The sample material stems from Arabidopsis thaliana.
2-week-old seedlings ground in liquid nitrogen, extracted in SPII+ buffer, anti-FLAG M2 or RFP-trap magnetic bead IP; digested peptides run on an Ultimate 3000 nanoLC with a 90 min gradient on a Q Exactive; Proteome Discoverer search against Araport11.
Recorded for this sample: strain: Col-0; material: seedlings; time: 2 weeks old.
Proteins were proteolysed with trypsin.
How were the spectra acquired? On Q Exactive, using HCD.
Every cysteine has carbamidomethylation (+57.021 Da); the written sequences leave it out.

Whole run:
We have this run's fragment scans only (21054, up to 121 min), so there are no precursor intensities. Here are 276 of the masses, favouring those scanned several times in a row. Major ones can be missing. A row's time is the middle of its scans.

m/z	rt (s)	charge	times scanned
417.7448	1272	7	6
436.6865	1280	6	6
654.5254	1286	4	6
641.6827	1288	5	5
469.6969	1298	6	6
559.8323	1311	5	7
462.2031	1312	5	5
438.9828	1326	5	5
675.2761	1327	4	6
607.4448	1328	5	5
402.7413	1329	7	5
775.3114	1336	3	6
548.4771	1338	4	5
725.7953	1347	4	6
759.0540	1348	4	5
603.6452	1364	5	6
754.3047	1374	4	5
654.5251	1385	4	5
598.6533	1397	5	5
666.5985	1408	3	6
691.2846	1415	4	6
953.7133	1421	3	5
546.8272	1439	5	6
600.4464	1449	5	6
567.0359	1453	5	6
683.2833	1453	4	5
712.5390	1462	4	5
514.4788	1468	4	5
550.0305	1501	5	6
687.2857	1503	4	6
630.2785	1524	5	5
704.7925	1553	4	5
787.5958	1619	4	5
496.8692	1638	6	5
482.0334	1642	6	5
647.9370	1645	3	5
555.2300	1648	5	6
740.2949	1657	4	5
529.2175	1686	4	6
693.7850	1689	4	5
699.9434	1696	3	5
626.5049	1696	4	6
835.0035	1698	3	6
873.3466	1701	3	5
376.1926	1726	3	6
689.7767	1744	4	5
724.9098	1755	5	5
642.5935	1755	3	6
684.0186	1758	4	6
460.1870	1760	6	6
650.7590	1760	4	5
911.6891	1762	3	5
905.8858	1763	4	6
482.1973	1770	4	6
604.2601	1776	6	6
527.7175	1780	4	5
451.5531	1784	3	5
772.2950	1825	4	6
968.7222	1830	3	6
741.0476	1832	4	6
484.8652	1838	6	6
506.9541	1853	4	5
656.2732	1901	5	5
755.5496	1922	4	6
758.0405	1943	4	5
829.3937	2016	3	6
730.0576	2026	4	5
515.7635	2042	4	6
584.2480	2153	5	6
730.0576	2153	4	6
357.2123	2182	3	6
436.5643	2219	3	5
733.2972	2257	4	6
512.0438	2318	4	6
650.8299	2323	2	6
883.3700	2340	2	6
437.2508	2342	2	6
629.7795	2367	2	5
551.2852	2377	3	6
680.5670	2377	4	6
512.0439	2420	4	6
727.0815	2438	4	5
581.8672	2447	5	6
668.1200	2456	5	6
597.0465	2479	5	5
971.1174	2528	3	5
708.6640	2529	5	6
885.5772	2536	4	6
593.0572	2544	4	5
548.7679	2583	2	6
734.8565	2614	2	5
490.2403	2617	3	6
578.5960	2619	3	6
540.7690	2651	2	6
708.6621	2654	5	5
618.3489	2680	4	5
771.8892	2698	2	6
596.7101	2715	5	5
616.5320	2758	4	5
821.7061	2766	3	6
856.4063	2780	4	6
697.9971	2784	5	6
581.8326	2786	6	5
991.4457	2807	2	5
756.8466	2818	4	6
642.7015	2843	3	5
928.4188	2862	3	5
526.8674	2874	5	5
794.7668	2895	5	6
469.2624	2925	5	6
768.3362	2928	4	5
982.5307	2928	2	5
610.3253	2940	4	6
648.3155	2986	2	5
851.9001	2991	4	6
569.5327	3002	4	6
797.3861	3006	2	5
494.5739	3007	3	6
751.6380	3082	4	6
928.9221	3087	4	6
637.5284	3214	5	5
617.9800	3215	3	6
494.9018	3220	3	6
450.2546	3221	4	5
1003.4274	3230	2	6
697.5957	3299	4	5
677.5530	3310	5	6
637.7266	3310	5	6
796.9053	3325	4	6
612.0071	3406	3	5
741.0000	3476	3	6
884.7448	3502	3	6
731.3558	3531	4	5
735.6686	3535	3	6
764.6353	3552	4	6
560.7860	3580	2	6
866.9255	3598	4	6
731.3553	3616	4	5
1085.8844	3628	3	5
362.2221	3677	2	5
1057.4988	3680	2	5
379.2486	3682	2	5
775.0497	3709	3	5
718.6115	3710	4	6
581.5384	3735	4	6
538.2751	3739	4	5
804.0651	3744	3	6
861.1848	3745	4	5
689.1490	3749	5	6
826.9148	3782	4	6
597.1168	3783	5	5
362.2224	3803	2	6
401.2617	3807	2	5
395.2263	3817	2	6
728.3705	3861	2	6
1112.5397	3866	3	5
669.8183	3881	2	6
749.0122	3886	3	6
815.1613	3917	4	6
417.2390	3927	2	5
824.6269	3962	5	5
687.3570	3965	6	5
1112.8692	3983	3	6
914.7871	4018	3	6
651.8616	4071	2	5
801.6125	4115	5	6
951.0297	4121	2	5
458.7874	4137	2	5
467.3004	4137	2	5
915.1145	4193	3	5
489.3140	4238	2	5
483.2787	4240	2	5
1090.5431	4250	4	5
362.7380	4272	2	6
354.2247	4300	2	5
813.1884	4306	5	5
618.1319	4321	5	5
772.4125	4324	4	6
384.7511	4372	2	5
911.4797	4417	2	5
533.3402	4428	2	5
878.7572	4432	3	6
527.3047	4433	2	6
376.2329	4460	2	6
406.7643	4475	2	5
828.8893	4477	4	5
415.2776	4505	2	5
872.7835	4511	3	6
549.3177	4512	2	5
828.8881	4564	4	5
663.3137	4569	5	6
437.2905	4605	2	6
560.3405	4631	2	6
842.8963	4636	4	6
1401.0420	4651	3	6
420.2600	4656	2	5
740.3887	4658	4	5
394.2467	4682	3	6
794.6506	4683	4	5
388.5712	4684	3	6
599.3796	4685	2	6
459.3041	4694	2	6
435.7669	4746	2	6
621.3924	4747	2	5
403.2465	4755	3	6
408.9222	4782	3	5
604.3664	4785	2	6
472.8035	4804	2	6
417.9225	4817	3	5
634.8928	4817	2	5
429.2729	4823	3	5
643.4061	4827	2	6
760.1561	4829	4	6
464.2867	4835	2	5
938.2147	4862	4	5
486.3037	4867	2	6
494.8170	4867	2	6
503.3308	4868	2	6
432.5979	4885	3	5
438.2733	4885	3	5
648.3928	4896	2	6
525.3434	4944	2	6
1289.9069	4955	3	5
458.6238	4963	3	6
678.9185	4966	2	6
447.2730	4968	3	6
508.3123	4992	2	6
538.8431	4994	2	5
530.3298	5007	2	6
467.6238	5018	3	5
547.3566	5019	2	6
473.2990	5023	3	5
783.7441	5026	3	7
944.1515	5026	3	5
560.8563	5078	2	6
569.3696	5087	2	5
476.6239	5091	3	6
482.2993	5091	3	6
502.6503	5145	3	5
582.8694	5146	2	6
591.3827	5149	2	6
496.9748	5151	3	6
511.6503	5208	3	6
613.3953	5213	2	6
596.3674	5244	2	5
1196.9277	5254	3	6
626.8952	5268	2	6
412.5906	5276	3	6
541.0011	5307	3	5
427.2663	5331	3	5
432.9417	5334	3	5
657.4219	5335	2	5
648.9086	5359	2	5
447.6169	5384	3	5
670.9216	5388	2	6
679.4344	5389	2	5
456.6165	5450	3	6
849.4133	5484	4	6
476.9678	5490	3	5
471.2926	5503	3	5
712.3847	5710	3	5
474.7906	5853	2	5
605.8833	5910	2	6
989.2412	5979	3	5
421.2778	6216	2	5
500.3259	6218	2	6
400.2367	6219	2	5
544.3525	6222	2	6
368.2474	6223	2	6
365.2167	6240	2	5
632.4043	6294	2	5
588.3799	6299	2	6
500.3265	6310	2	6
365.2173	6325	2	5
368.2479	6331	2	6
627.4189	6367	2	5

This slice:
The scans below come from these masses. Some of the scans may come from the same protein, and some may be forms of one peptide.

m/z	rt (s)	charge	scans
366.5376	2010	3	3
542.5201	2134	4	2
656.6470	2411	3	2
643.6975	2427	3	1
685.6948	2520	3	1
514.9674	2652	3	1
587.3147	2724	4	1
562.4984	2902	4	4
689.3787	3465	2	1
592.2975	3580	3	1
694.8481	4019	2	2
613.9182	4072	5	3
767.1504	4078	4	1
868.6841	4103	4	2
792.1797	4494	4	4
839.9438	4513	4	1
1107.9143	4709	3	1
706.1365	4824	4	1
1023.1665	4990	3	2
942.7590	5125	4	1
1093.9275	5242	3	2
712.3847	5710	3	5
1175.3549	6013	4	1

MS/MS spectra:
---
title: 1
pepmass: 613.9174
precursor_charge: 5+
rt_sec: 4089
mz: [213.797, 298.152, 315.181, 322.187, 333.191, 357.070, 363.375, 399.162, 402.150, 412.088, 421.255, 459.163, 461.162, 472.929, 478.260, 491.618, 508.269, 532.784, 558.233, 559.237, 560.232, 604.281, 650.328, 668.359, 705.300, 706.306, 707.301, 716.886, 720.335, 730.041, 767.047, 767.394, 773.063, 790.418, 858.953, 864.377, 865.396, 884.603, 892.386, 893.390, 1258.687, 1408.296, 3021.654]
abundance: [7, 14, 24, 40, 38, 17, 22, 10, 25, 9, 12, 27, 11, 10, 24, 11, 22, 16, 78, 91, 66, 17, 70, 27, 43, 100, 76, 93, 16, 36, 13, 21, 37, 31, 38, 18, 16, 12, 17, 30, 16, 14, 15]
Fragment ions: 322.187 b3, 421.255 b4, 478.260 y12(3+), 508.269 y3, 532.784 y8(2+), 650.328 b6, 668.359 y11(2+), 716.886 y12(2+), 730.041 y18(3+), 773.063 y19(3+), 790.418 y13(2+), 858.953 y14(2+)
Sequence: AHLVNDVEDVEKHFPGTLTAIRDWFR
P(correct): 0.90
Source protein: Soluble inorganic pyrophosphatase 6, chloroplastic (PPA6, Q9LXC9)

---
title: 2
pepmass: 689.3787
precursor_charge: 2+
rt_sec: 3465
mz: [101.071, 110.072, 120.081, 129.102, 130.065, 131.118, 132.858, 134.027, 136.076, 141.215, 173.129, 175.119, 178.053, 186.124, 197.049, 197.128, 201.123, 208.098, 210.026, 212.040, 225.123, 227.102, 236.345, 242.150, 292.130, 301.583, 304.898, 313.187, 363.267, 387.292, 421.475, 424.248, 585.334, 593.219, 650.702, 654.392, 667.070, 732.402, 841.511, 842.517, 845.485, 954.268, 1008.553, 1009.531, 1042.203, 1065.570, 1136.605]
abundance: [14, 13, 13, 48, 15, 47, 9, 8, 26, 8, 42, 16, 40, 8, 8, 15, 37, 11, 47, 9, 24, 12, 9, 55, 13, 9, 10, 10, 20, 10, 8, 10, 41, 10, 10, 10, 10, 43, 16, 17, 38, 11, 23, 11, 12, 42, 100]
Fragment ions: 101.071 Imm-Q, 120.081 Imm-F, 136.076 Imm-Y, 175.119 y1, 225.123 b2-NH3, 227.102 int PE, 242.150 b2, 292.130 int AGY, 313.187 b3, 585.334 y5, 732.402 y6, 845.485 y7, 1008.553 y8, 1065.570 y9, 1136.605 y10
Sequence: LQAGYLFPEIAR
P(correct): 0.99
Source protein: LL-diaminopimelate aminotransferase, chloroplastic (DAP, Q93ZN9)

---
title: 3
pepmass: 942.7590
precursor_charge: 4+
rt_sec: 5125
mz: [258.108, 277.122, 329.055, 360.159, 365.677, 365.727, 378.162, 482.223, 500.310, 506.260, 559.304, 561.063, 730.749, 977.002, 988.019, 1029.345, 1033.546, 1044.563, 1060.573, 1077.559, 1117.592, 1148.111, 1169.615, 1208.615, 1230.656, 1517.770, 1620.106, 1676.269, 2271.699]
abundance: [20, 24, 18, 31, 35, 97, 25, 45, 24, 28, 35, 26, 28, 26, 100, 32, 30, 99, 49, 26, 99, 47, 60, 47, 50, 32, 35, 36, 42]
Fragment ions: 360.159 int IDM, 482.223 b4, 506.260 y4, 559.304 y10(2+), 977.002 b16(2+), 1033.546 b17(2+), 1060.573 y9, 1117.592 y10, 1208.615 b10, 1230.656 y11
Sequence: [-17.0265]-QIEQIYLHSLPVKEYQIIDMLIGPTLKDEVMK
P(correct): 0.90
Source protein: Small ribosomal subunit protein uS5x (RPS2C, P49688)

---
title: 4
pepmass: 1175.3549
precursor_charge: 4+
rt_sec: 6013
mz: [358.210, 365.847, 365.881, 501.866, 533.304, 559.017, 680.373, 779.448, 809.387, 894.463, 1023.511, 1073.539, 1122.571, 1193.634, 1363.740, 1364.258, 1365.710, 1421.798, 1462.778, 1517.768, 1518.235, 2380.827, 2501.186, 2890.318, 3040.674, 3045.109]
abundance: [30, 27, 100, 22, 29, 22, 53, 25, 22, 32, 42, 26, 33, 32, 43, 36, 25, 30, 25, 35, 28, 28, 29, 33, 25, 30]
Fragment ions: 358.210 int LPF, 533.304 y5, 680.373 y6, 779.448 y7, 894.463 y8, 1023.511 y9, 1122.571 y10, 1193.634 y11, 1363.740 y24(2+)
Sequence: WVDKIYELMDAVDDYIPIPQRQTELPFLLAVEDVFSITGR at M+3
P(correct): 0.35
Not ruled out: WVDKIYELMDAVDDYIPIPQ[+0.9840]RQTELPFLLAVEDVFSITGR at M+2 0.10; WVDKIYELMDAVDDYIPIPQRQ[+0.9840]TELPFLLAVEDVFSITGR at M+2 0.10
The 1 Da shift has two readings: isotope or deamidation.
Source protein: Elongation factor Tu, chloroplastic (TUFA, P17745), if the peptide is right

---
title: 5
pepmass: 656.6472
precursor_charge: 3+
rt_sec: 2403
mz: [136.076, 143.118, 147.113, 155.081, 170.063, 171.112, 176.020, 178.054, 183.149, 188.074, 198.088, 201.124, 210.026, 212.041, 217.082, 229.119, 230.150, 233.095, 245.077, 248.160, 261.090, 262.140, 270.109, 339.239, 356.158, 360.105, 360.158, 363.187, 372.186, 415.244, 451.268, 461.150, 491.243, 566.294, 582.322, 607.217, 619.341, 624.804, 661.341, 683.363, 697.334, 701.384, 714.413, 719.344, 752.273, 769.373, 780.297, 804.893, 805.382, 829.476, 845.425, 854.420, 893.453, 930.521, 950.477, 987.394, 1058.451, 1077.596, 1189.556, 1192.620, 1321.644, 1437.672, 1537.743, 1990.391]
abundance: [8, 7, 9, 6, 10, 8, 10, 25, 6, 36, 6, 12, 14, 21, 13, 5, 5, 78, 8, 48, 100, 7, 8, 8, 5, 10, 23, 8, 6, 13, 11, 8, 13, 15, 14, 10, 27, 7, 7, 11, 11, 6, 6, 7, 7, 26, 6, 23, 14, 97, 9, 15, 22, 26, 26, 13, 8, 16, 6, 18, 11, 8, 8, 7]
Fragment ions: 143.118 int VA-CO, 147.113 y1, 171.112 int VA, 201.124 int EV-CO, 217.082 int TD, 229.119 int EV, 230.150 y2-H2O, 233.095 a2, 245.077 int DE, 248.160 y2, 261.090 b2, 339.239 int PIK, 360.105 int DED, 360.158 b3, 363.187 y3, 372.186 int KQD, 415.244 y7(2+), 461.150 int TDED, 491.243 y4, 582.322 int PIKQD, 619.341 y5, 661.341 y11(2+), 714.413 y6-H2O, 769.373 y13(2+), 804.893 y14(2+), 829.476 y7, 845.425 y15-H2O(2+), 854.420 y15(2+), 930.521 y8, 1077.596 y9, 1192.620 y10, 1321.644 y11, 1537.743 y13
Sequence: MEVATDEDFTPIKQDTK
P(correct): 0.99
Source protein: Soluble inorganic pyrophosphatase 6, chloroplastic (PPA6, Q9LXC9)

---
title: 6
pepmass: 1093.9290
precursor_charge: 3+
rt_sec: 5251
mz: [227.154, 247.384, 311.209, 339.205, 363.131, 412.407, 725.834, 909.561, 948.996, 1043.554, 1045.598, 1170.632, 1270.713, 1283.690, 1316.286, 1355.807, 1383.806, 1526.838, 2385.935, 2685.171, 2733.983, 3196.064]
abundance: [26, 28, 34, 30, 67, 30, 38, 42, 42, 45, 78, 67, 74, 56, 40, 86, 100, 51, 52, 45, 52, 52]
Fragment ions: 339.205 int PGAL, 948.996 y16(2+), 1045.598 b9, 1270.713 b12, 1283.690 y10, 1355.807 a13, 1383.806 b13, 1526.838 y13
Sequence: ALRELLFTTPGALPCLSGVILFEETLYQK
P(correct): 0.60
Source protein: Fructose-bisphosphate aldolase 6, cytosolic (FBA6, Q9SJQ9), if the peptide is right

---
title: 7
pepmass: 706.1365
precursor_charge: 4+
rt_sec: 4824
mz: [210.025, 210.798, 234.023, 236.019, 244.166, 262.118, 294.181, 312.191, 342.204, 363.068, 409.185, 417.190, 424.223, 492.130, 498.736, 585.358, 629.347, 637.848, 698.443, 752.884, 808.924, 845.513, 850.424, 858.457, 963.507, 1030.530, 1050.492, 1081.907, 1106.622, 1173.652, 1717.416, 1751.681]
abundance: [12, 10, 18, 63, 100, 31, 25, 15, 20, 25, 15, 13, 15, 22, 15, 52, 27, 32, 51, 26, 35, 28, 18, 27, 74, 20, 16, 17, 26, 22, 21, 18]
Fragment ions: 244.166 y2, 262.118 int FN, 294.181 int PLT-H2O, 312.191 int PLT, 342.204 int IVE, 409.185 int FNF, 585.358 y5, 637.848 b11(2+), 698.443 y6, 808.924 b15(2+), 845.513 y7, 850.424 b7, 858.457 b16(2+), 963.507 b8, 1106.622 y9, 1173.652 b10
Sequence: KVSPWHDIPLTLGDGVFNFIVEIPK
P(correct): 0.90
Source protein: Soluble inorganic pyrophosphatase 6, chloroplastic (PPA6, Q9LXC9)

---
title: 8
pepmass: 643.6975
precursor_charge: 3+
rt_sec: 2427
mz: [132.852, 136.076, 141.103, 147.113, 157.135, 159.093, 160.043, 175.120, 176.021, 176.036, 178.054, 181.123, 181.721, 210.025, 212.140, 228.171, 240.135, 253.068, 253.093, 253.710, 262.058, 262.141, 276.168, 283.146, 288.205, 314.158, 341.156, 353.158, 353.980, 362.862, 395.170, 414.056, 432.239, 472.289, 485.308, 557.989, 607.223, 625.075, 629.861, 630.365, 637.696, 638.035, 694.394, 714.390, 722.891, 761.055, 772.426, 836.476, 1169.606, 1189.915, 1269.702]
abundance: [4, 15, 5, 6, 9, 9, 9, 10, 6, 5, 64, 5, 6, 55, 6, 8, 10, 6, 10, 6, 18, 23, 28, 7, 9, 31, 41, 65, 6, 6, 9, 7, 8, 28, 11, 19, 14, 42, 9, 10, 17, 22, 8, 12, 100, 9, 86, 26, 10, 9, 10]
Fragment ions: 175.120 y1, 240.135 b3-H2O, 276.168 y2, 472.289 y8(2+), 485.308 b5, 557.989 y15(3+), 629.861 y11(2+), 630.365 y11(2+) M+1, 637.696 p-H2O(3+), 638.035 p-H2O(3+) M+1, 714.390 y6-NH3, 722.891 y13(2+), 772.426 b8, 836.476 y15(2+)
Sequence: GTVKVGETVDLVGLRETR
P(correct): 0.90
Source protein: Elongation factor Tu, chloroplastic (TUFA, P17745)

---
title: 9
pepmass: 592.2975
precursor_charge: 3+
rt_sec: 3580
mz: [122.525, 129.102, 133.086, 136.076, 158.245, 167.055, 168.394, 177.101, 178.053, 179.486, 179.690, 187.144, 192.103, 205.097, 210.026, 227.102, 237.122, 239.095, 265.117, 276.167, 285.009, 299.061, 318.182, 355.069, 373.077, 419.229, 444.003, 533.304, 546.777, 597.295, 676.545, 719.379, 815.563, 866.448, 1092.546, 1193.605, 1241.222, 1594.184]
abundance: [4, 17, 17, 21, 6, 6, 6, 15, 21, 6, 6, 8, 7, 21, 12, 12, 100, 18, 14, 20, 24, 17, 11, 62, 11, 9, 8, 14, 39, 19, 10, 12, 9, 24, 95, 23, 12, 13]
Fragment ions: 136.076 Imm-Y, 177.101 int GF-CO, 205.097 int GF, 227.102 int PE, 237.122 a2, 265.117 b2, 276.167 y2, 318.182 int GFL, 419.229 int GFLT, 533.304 y4, 546.777 y8(2+), 597.295 y9(2+), 719.379 y5, 866.448 y6, 1092.546 y8, 1193.605 y9
Sequence: TYGFLTPEFWKETR
P(correct): 0.99
Source protein: Small ribosomal subunit protein uS5x (RPS2C, P49688) (or a close relative)

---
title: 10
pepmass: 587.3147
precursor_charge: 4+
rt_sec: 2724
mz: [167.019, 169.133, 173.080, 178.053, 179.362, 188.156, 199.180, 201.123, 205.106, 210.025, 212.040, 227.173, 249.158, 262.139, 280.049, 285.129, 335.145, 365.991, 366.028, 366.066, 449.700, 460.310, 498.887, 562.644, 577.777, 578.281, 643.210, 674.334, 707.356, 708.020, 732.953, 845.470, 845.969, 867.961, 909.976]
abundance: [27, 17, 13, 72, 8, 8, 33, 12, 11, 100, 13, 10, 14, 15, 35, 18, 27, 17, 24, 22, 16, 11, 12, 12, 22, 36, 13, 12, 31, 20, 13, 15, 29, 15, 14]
Fragment ions: -
Sequence: unidentified

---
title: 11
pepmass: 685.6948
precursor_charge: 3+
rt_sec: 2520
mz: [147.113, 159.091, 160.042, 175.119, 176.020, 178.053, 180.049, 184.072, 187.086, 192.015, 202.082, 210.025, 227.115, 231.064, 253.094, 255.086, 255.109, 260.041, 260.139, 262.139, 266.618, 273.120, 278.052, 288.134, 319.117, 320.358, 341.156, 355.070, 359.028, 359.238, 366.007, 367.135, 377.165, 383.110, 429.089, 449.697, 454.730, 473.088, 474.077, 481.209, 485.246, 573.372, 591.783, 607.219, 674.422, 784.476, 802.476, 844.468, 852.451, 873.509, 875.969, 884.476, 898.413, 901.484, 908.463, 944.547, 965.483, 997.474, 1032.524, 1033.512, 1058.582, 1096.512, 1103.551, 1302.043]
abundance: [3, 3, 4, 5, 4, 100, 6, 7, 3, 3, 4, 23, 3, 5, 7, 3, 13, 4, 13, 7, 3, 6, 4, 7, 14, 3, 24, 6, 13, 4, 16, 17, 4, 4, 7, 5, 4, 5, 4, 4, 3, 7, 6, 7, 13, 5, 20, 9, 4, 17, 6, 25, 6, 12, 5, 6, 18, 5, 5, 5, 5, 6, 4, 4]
Fragment ions: 159.091 Imm-W, 175.119 y1, 260.139 a2, 288.134 b2, 359.238 y3, 573.372 y5, 591.783 b11(2+), 674.422 y6, 784.476 y7-H2O, 802.476 y7, 873.509 y8, 875.969 y17-NH3(2+), 884.476 y17(2+), 898.413 b8, 944.547 y9, 997.474 b9, 1058.582 y10
Sequence: TWGGRPENVNAAQTTLLAR
P(correct): 0.99
Source protein: Fructose-bisphosphate aldolase 2, chloroplastic (FBA2, Q944G9)

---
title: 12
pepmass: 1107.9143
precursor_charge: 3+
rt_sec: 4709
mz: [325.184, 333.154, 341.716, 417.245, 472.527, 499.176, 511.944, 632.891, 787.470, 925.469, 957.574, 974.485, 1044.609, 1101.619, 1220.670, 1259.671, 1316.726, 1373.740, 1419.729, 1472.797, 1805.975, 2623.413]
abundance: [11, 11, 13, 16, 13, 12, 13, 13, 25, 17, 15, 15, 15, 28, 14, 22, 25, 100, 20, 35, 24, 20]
Fragment ions: 333.154 int QGF, 417.245 y3, 787.470 y7, 925.469 b17(2+), 957.574 y9, 1044.609 y10, 1101.619 y11, 1259.671 y13, 1316.726 y14, 1373.740 y15, 1472.797 y16
Sequence: KLADNCTGLQGFLVFNAVGGGTGSGLGSLLLER
P(correct): 0.90
Source protein: Tubulin alpha-2 chain (TUBA2, B9DGT7) (or a close relative)

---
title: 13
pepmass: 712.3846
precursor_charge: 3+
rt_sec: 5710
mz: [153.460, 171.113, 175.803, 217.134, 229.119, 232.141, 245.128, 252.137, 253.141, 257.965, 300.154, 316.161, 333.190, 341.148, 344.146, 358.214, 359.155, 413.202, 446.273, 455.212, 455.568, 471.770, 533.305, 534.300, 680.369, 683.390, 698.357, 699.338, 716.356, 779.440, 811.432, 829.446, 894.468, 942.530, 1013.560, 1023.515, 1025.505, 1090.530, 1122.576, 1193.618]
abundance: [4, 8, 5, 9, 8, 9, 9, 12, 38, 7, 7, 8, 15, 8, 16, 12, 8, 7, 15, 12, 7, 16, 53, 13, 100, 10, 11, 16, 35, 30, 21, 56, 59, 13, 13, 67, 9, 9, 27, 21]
Fragment ions: 171.113 int AV, 217.134 int PF-CO, 229.119 int VE, 232.141 y2, 245.128 int PF, 300.154 int AVE, 316.161 y3-NH3, 333.190 y3, 341.148 b3-H2O, 344.146 int VED, 358.214 int LPF, 359.155 b3, 446.273 y4, 455.212 b4-NH3, 533.305 y5, 680.369 y6, 698.357 b6-H2O, 699.338 b6-NH3, 716.356 b6, 779.440 y7, 811.432 b7-H2O, 829.446 b7, 894.468 y8, 942.530 b8, 1013.560 b9, 1023.515 y9, 1122.576 y10, 1193.618 y11
Sequence: QTELPFLLAVEDVFSITGR
P(correct): 0.99
Source protein: Elongation factor Tu, chloroplastic (TUFA, P17745)

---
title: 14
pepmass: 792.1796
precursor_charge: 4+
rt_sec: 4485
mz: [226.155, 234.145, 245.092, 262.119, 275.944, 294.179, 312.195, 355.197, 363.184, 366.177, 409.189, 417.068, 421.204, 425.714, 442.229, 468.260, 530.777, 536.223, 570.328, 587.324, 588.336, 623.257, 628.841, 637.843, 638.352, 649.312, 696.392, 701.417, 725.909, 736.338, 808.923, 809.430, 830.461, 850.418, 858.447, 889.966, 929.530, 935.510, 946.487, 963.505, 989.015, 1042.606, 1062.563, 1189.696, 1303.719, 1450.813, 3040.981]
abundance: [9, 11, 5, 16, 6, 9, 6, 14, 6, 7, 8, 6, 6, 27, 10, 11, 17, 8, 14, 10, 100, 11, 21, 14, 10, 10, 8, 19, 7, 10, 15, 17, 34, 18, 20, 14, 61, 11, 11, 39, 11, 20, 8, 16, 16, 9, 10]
Compared with scan 7, this peptide measures about 344.17 Da heavier. The peaks in common include scan 7's b7, b8, b11(2+), b15(2+) and b16(2+). Shifted by that mass: that scan's y2 to 588.336 (y5 here), y5 to 929.530 (y8 here), y6 to 1042.606 (y9 here), y7 to 1189.696 (y10 here), y9 to 1450.813 (y12 here).
Fragment ions: 226.155 int PK, 234.145 y2, 262.119 int FN, 355.197 int PKE, 363.184 y3, 366.177 int HDI, 409.189 int FNF, 425.714 b7(2+), 442.229 int PKES, 530.777 b9(2+), 536.223 int PWHD, 570.328 y5-H2O, 587.324 b10(2+), 588.336 y5, 628.841 b11-H2O(2+), 637.843 b11(2+), 649.312 int PWHDI, 701.417 y6, 725.909 y12(2+), 808.923 b15(2+), 809.430 b15(2+) M+1, 830.461 y7, 850.418 b7, 858.447 b16(2+), 889.966 y16(2+), 929.530 y8, 935.510 a8, 946.487 b8-NH3, 963.505 b8, 989.015 b18(2+), 1042.606 y9, 1062.563 b19(2+), 1189.696 y10, 1303.719 y11, 1450.813 y12
Sequence: KVSPWHDIPLTLGDGVFNFIVEIPKESK
P(correct): 0.99
Source protein: Soluble inorganic pyrophosphatase 6, chloroplastic (PPA6, Q9LXC9)

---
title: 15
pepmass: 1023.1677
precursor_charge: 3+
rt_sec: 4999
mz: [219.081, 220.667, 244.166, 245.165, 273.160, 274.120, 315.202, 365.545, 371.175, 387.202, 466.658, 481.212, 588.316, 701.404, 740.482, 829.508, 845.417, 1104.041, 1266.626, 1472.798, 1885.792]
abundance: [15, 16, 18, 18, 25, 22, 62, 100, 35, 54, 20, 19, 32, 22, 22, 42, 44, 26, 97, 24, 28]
Fragment ions: 219.081 int MS, 274.120 int IC, 315.202 y3, 371.175 b4-H2O, 588.316 y5, 701.404 y6, 1104.041 y19(2+), 1266.626 y22(2+)
Sequence: GLMSFPLDGNNSTDFIEDWVKICLPAK
P(correct): 0.60
Source protein: Beta carbonic anhydrase 1, chloroplastic (BCA1, P27140) (or a close relative), if the peptide is right

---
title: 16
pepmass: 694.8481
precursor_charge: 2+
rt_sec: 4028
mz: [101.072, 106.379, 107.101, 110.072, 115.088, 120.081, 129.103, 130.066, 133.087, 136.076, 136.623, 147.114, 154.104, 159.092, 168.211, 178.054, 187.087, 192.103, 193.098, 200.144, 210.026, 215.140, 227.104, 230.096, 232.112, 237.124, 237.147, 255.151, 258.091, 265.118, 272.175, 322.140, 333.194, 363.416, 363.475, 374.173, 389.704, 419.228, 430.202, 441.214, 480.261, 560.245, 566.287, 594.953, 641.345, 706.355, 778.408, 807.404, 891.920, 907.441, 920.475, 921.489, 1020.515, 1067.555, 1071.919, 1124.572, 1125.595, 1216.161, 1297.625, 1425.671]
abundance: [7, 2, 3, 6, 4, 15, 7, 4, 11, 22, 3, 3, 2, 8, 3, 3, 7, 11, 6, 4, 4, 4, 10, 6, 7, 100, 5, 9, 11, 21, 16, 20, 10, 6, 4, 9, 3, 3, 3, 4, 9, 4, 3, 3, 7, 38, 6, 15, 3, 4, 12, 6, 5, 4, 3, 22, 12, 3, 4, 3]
Compared with scan 9, the neutral mass is about 386.19 Da lighter. Recurring here: that scan's b2. Shifted by that mass: that scan's y4 to 147.114 (y1 here), y5 to 333.194 (y2 here), y6 to 480.261 (y3 here), y8 to 706.355 (y5 here), y9 to 807.404 (y6 here).
Fragment ions: 120.081 Imm-F, 129.103 y1-H2O, 136.076 Imm-Y, 147.114 y1, 159.092 Imm-W, 215.140 int LT, 227.104 int PE, 237.124 a2, 265.118 b2, 322.140 b3, 333.194 y2, 374.173 int PEF, 419.228 int GFLT, 480.261 y3, 706.355 y5, 807.404 y6, 1067.555 y8, 1124.572 y9
Sequence: TYGFLTPEFWK
P(correct): 0.99
Source protein: Small ribosomal subunit protein uS5x (RPS2C, P49688) (or a close relative)

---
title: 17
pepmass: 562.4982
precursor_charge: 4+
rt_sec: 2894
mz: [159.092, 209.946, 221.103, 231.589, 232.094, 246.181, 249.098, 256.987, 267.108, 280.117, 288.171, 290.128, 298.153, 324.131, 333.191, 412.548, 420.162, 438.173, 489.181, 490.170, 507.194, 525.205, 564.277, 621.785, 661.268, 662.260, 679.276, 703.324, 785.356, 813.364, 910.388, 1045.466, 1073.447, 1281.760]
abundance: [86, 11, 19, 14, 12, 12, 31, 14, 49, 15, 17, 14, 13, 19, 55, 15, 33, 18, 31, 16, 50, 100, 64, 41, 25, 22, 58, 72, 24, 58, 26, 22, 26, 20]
Fragment ions: 159.092 Imm-W, 249.098 b2-H2O, 267.108 b2, 324.131 b3, 333.191 y2, 420.162 b4-H2O, 438.173 b4, 507.194 b5-H2O, 525.205 b5, 564.277 y8(2+), 621.785 y9(2+), 661.268 b7-H2O, 662.260 b7-NH3, 679.276 b7, 703.324 y10(2+), 813.364 y12(2+)
Sequence: EHGNSPGYYDGRYWTMWK
P(correct): 0.99
Source protein: Ribulose bisphosphate carboxylase small subunit 1A, chloroplastic (RBCS-1A, P10795)

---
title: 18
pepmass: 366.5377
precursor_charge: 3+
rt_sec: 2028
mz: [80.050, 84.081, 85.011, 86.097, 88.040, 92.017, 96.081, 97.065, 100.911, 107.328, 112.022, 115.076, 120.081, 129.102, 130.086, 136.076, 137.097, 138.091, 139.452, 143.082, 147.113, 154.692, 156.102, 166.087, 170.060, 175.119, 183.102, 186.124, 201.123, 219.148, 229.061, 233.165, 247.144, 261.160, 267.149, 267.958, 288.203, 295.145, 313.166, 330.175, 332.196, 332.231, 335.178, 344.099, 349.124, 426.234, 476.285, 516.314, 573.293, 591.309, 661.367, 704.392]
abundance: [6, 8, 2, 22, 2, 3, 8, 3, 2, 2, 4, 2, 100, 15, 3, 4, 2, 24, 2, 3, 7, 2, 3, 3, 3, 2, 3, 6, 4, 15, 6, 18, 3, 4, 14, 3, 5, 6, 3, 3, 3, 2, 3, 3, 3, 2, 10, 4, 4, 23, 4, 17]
Fragment ions: 84.081 Imm-K-NH3, 86.097 Imm-L/I, 88.040 Imm-D, 120.081 Imm-F, 129.102 y1-H2O, 130.086 y1-NH3, 147.113 y1, 186.124 int GK, 219.148 a2, 233.165 int FL-CO, 247.144 b2, 261.160 int FL, 267.149 int FF-CO, 295.145 int FF, 330.175 int GSGK, 332.231 y3, 426.234 y8(2+), 476.285 y5, 573.293 y6-H2O, 591.309 y6, 704.392 y7
Sequence: VFFLDGSGKK
P(correct): 0.99
Source protein: Soluble inorganic pyrophosphatase 6, chloroplastic (PPA6, Q9LXC9)

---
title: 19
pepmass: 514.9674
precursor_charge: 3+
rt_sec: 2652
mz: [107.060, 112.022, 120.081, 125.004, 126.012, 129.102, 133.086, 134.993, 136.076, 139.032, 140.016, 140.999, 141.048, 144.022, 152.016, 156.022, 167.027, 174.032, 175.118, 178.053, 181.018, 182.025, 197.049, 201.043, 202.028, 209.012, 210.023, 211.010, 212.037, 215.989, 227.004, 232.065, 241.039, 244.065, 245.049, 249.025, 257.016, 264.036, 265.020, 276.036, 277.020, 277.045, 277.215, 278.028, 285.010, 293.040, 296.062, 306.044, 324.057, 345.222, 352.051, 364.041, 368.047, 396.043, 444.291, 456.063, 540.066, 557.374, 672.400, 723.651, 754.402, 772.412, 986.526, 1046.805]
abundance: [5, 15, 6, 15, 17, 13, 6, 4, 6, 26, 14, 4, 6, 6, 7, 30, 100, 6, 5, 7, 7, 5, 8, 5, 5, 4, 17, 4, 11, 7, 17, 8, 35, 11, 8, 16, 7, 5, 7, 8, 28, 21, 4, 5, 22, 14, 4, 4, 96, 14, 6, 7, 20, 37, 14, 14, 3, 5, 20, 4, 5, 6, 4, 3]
Fragment ions: 175.118 y1, 345.222 y3, 444.291 y4, 557.374 y5, 672.400 y6, 754.402 b8-H2O, 772.412 b8
Sequence: GTVKVGETVDLVGLR
P(correct): 0.90
Source protein: Elongation factor Tu, chloroplastic (TUFA, P17745)

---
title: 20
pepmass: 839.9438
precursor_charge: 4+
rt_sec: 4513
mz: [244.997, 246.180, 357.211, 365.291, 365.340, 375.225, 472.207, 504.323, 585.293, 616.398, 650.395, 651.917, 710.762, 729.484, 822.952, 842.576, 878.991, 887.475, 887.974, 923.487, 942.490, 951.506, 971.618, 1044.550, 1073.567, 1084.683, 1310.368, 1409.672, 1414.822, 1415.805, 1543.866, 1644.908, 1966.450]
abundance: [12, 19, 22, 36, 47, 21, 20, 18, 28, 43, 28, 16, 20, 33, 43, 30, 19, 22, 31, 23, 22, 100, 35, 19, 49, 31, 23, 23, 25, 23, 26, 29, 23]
Fragment ions: 246.180 y2, 357.211 y3-H2O, 375.225 y3, 616.398 y5, 650.395 y11(2+), 729.484 y6, 822.952 y14(2+), 842.576 y7, 887.475 y15(2+), 887.974 y15(2+) M+1, 942.490 y17-H2O(2+), 951.506 y17(2+), 971.618 y8, 1044.550 y19(2+), 1084.683 y9, 1414.822 y12, 1543.866 y13, 1644.908 y14
Sequence: ASPTTGDIKDILGSVGAETEDSQIELLLKEVK
P(correct): 0.90
Source protein: hypothetical protein (AT9943_LOCUS7855, A0A5S9X1S0)

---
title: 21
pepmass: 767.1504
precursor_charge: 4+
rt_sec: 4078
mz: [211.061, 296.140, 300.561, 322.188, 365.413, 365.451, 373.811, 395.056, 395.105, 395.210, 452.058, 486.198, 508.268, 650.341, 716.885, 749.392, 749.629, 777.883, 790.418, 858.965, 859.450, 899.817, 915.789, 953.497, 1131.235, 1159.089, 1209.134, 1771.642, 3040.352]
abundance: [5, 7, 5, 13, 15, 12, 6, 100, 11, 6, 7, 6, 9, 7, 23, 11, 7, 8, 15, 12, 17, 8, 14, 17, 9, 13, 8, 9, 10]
The same neutral mass as scan 1, in a different charge state and at about the same time. The peaks in common include that scan's b3, y3, y12(2+), y13(2+) and y14(2+).
Fragment ions: 322.188 b3, 508.268 y3, 716.885 y12(2+), 749.392 b7, 790.418 y13(2+), 858.965 y14(2+), 1159.089 y19(2+)
Sequence: AHLVNDVEDVEKHFPGTLTAIRDWFR
P(correct): 0.60
Source protein: Soluble inorganic pyrophosphatase 6, chloroplastic (PPA6, Q9LXC9), if the peptide is right

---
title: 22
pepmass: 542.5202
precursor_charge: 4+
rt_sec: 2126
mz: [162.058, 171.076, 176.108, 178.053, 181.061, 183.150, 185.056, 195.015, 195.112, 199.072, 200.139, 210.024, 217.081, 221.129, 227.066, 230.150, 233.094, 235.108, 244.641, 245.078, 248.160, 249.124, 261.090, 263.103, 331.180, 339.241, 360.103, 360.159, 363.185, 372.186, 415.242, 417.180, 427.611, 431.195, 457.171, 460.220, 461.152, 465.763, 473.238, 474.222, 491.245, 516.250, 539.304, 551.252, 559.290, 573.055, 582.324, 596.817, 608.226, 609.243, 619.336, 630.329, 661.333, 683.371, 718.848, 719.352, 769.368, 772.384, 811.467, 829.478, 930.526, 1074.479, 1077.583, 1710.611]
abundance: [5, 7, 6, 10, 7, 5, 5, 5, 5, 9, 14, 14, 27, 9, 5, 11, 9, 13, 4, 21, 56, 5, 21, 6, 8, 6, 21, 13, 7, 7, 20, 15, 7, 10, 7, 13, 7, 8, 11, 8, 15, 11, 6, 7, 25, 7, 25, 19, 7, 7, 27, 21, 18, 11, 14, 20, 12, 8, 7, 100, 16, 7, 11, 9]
Against scan 5, the neutral mass is about 199.13 Da heavier. Shared peaks include that scan's y4, y5, y7, y7(2+), y8, y9, y11(2+) and y13(2+). Shifted by that mass: that scan's b2 to 460.220 (b4 here), b3 to 559.290 (b5 here).
Fragment ions: 199.072 int TD-H2O, 200.139 b2, 217.081 int TD, 221.129 int FT-CO, 227.066 int DE-H2O, 230.150 y2-H2O, 233.094 int ME-CO, 235.108 int DF-CO, 245.078 int DE, 248.160 y2, 249.124 int FT, 261.090 int ME, 263.103 int DF, 331.180 b3, 339.241 int PIK, 360.103 int DED, 360.159 int MEV, 363.185 y3, 372.186 int KQD, 415.242 y7(2+), 431.195 int MEVA, 460.220 b4, 461.152 int TDED, 465.763 y8(2+), 473.238 y4-H2O, 474.222 y4-NH3, 491.245 y4, 539.304 y9(2+), 559.290 b5, 582.324 int PIKQD, 596.817 y10(2+), 619.336 y5, 630.329 b6, 661.333 y11(2+), 683.371 int PIKQDT, 718.848 y12(2+), 719.352 y12(2+) M+1, 769.368 y13(2+), 811.467 y7-H2O, 829.478 y7, 930.526 y8, 1077.583 y9
Sequence: AKMEVATDEDFTPIKQDTK
P(correct): 0.99
Source protein: Soluble inorganic pyrophosphatase 6, chloroplastic (PPA6, Q9LXC9)

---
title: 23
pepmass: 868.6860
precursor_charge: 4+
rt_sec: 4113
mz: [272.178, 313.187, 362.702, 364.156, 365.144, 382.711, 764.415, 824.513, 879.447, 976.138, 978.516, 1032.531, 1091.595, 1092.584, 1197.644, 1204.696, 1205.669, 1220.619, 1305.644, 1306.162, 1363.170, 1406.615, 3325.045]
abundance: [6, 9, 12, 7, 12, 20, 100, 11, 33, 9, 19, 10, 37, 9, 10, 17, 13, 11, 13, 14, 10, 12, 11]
Fragment ions: 313.187 b3, 365.144 int NSY, 382.711 y7(2+), 764.415 y7, 879.447 y8, 978.516 y9, 1091.595 y10, 1305.644 y22(2+)
Sequence: VVNSYWLNEDSTYKYYEIILVDPAHNAVR
P(correct): 0.90
Source protein: Large ribosomal subunit protein eL15z (RPL15A, O23515) (or a close relative)

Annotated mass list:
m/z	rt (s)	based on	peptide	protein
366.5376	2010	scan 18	VFFLDGSGKK	PPA6
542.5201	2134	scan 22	AKMEVATDEDFTPIKQDTK	PPA6
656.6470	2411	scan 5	MEVATDEDFTPIKQDTK	PPA6
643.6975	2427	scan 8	GTVKVGETVDLVGLRETR	TUFA
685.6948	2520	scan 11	TWGGRPENVNAAQTTLLAR	FBA2
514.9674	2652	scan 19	GTVKVGETVDLVGLR	TUFA
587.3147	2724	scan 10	unknown	-
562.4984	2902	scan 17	EHGNSPGYYDGRYWTMWK	RBCS-1A
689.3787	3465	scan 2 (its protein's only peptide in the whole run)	LQAGYLFPEIAR	DAP (rests on one peptide)
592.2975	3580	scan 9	TYGFLTPEFWKETR	RPS2C (or a close relative)
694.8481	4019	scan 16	TYGFLTPEFWK	RPS2C (or a close relative)
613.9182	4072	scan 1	AHLVNDVEDVEKHFPGTLTAIRDWFR	PPA6
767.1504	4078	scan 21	AHLVNDVEDVEKHFPGTLTAIRDWFR (uncertain)	PPA6, if the peptide is right
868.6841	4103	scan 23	VVNSYWLNEDSTYKYYEIILVDPAHNAVR	RPL15A (or a close relative)
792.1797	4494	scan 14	KVSPWHDIPLTLGDGVFNFIVEIPKESK	PPA6
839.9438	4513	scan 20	ASPTTGDIKDILGSVGAETEDSQIELLLKEVK	hypothetical protein (A0A5S9X1S0)
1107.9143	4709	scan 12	KLADNCTGLQGFLVFNAVGGGTGSGLGSLLLER	TUBA2 (or a close relative)
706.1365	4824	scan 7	KVSPWHDIPLTLGDGVFNFIVEIPK	PPA6
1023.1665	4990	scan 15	GLMSFPLDGNNSTDFIEDWVKICLPAK (uncertain)	BCA1 (or a close relative), if the peptide is right
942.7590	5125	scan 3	[-17.0265]-QIEQIYLHSLPVKEYQIIDMLIGPTLKDEVMK	RPS2C
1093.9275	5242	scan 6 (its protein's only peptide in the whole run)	ALRELLFTTPGALPCLSGVILFEETLYQK (uncertain)	FBA6, if the peptide is right (rests on one peptide)
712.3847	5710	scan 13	QTELPFLLAVEDVFSITGR	TUFA
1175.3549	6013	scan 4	WVDKIYELMDAVDDYIPIPQRQTELPFLLAVEDVFSITGR at M+3 (only a guess)	TUFA, if the peptide is right

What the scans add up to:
- Scans 1, 5, 7, 14, 18 and 22: 6 peptides of Soluble inorganic pyrophosphatase 6, chloroplastic (PPA6, Q9LXC9). These scans cover residues 80-135 and 223-248 of its 300 residues. Scan 21 may belong here too.
- Scans 3, 9 and 16: 3 peptides of Small ribosomal subunit protein uS5x (RPS2C, P49688). These scans cover residues 71-102 and 241-254 of its 285 residues. 2 of the peptides could also come from a close relative.
- Scans 8, 13 and 19: 3 peptides of Elongation factor Tu, chloroplastic (TUFA, P17745). These scans cover residues 283-301 and 312-329 of its 476 residues. Scan 4 may belong here too.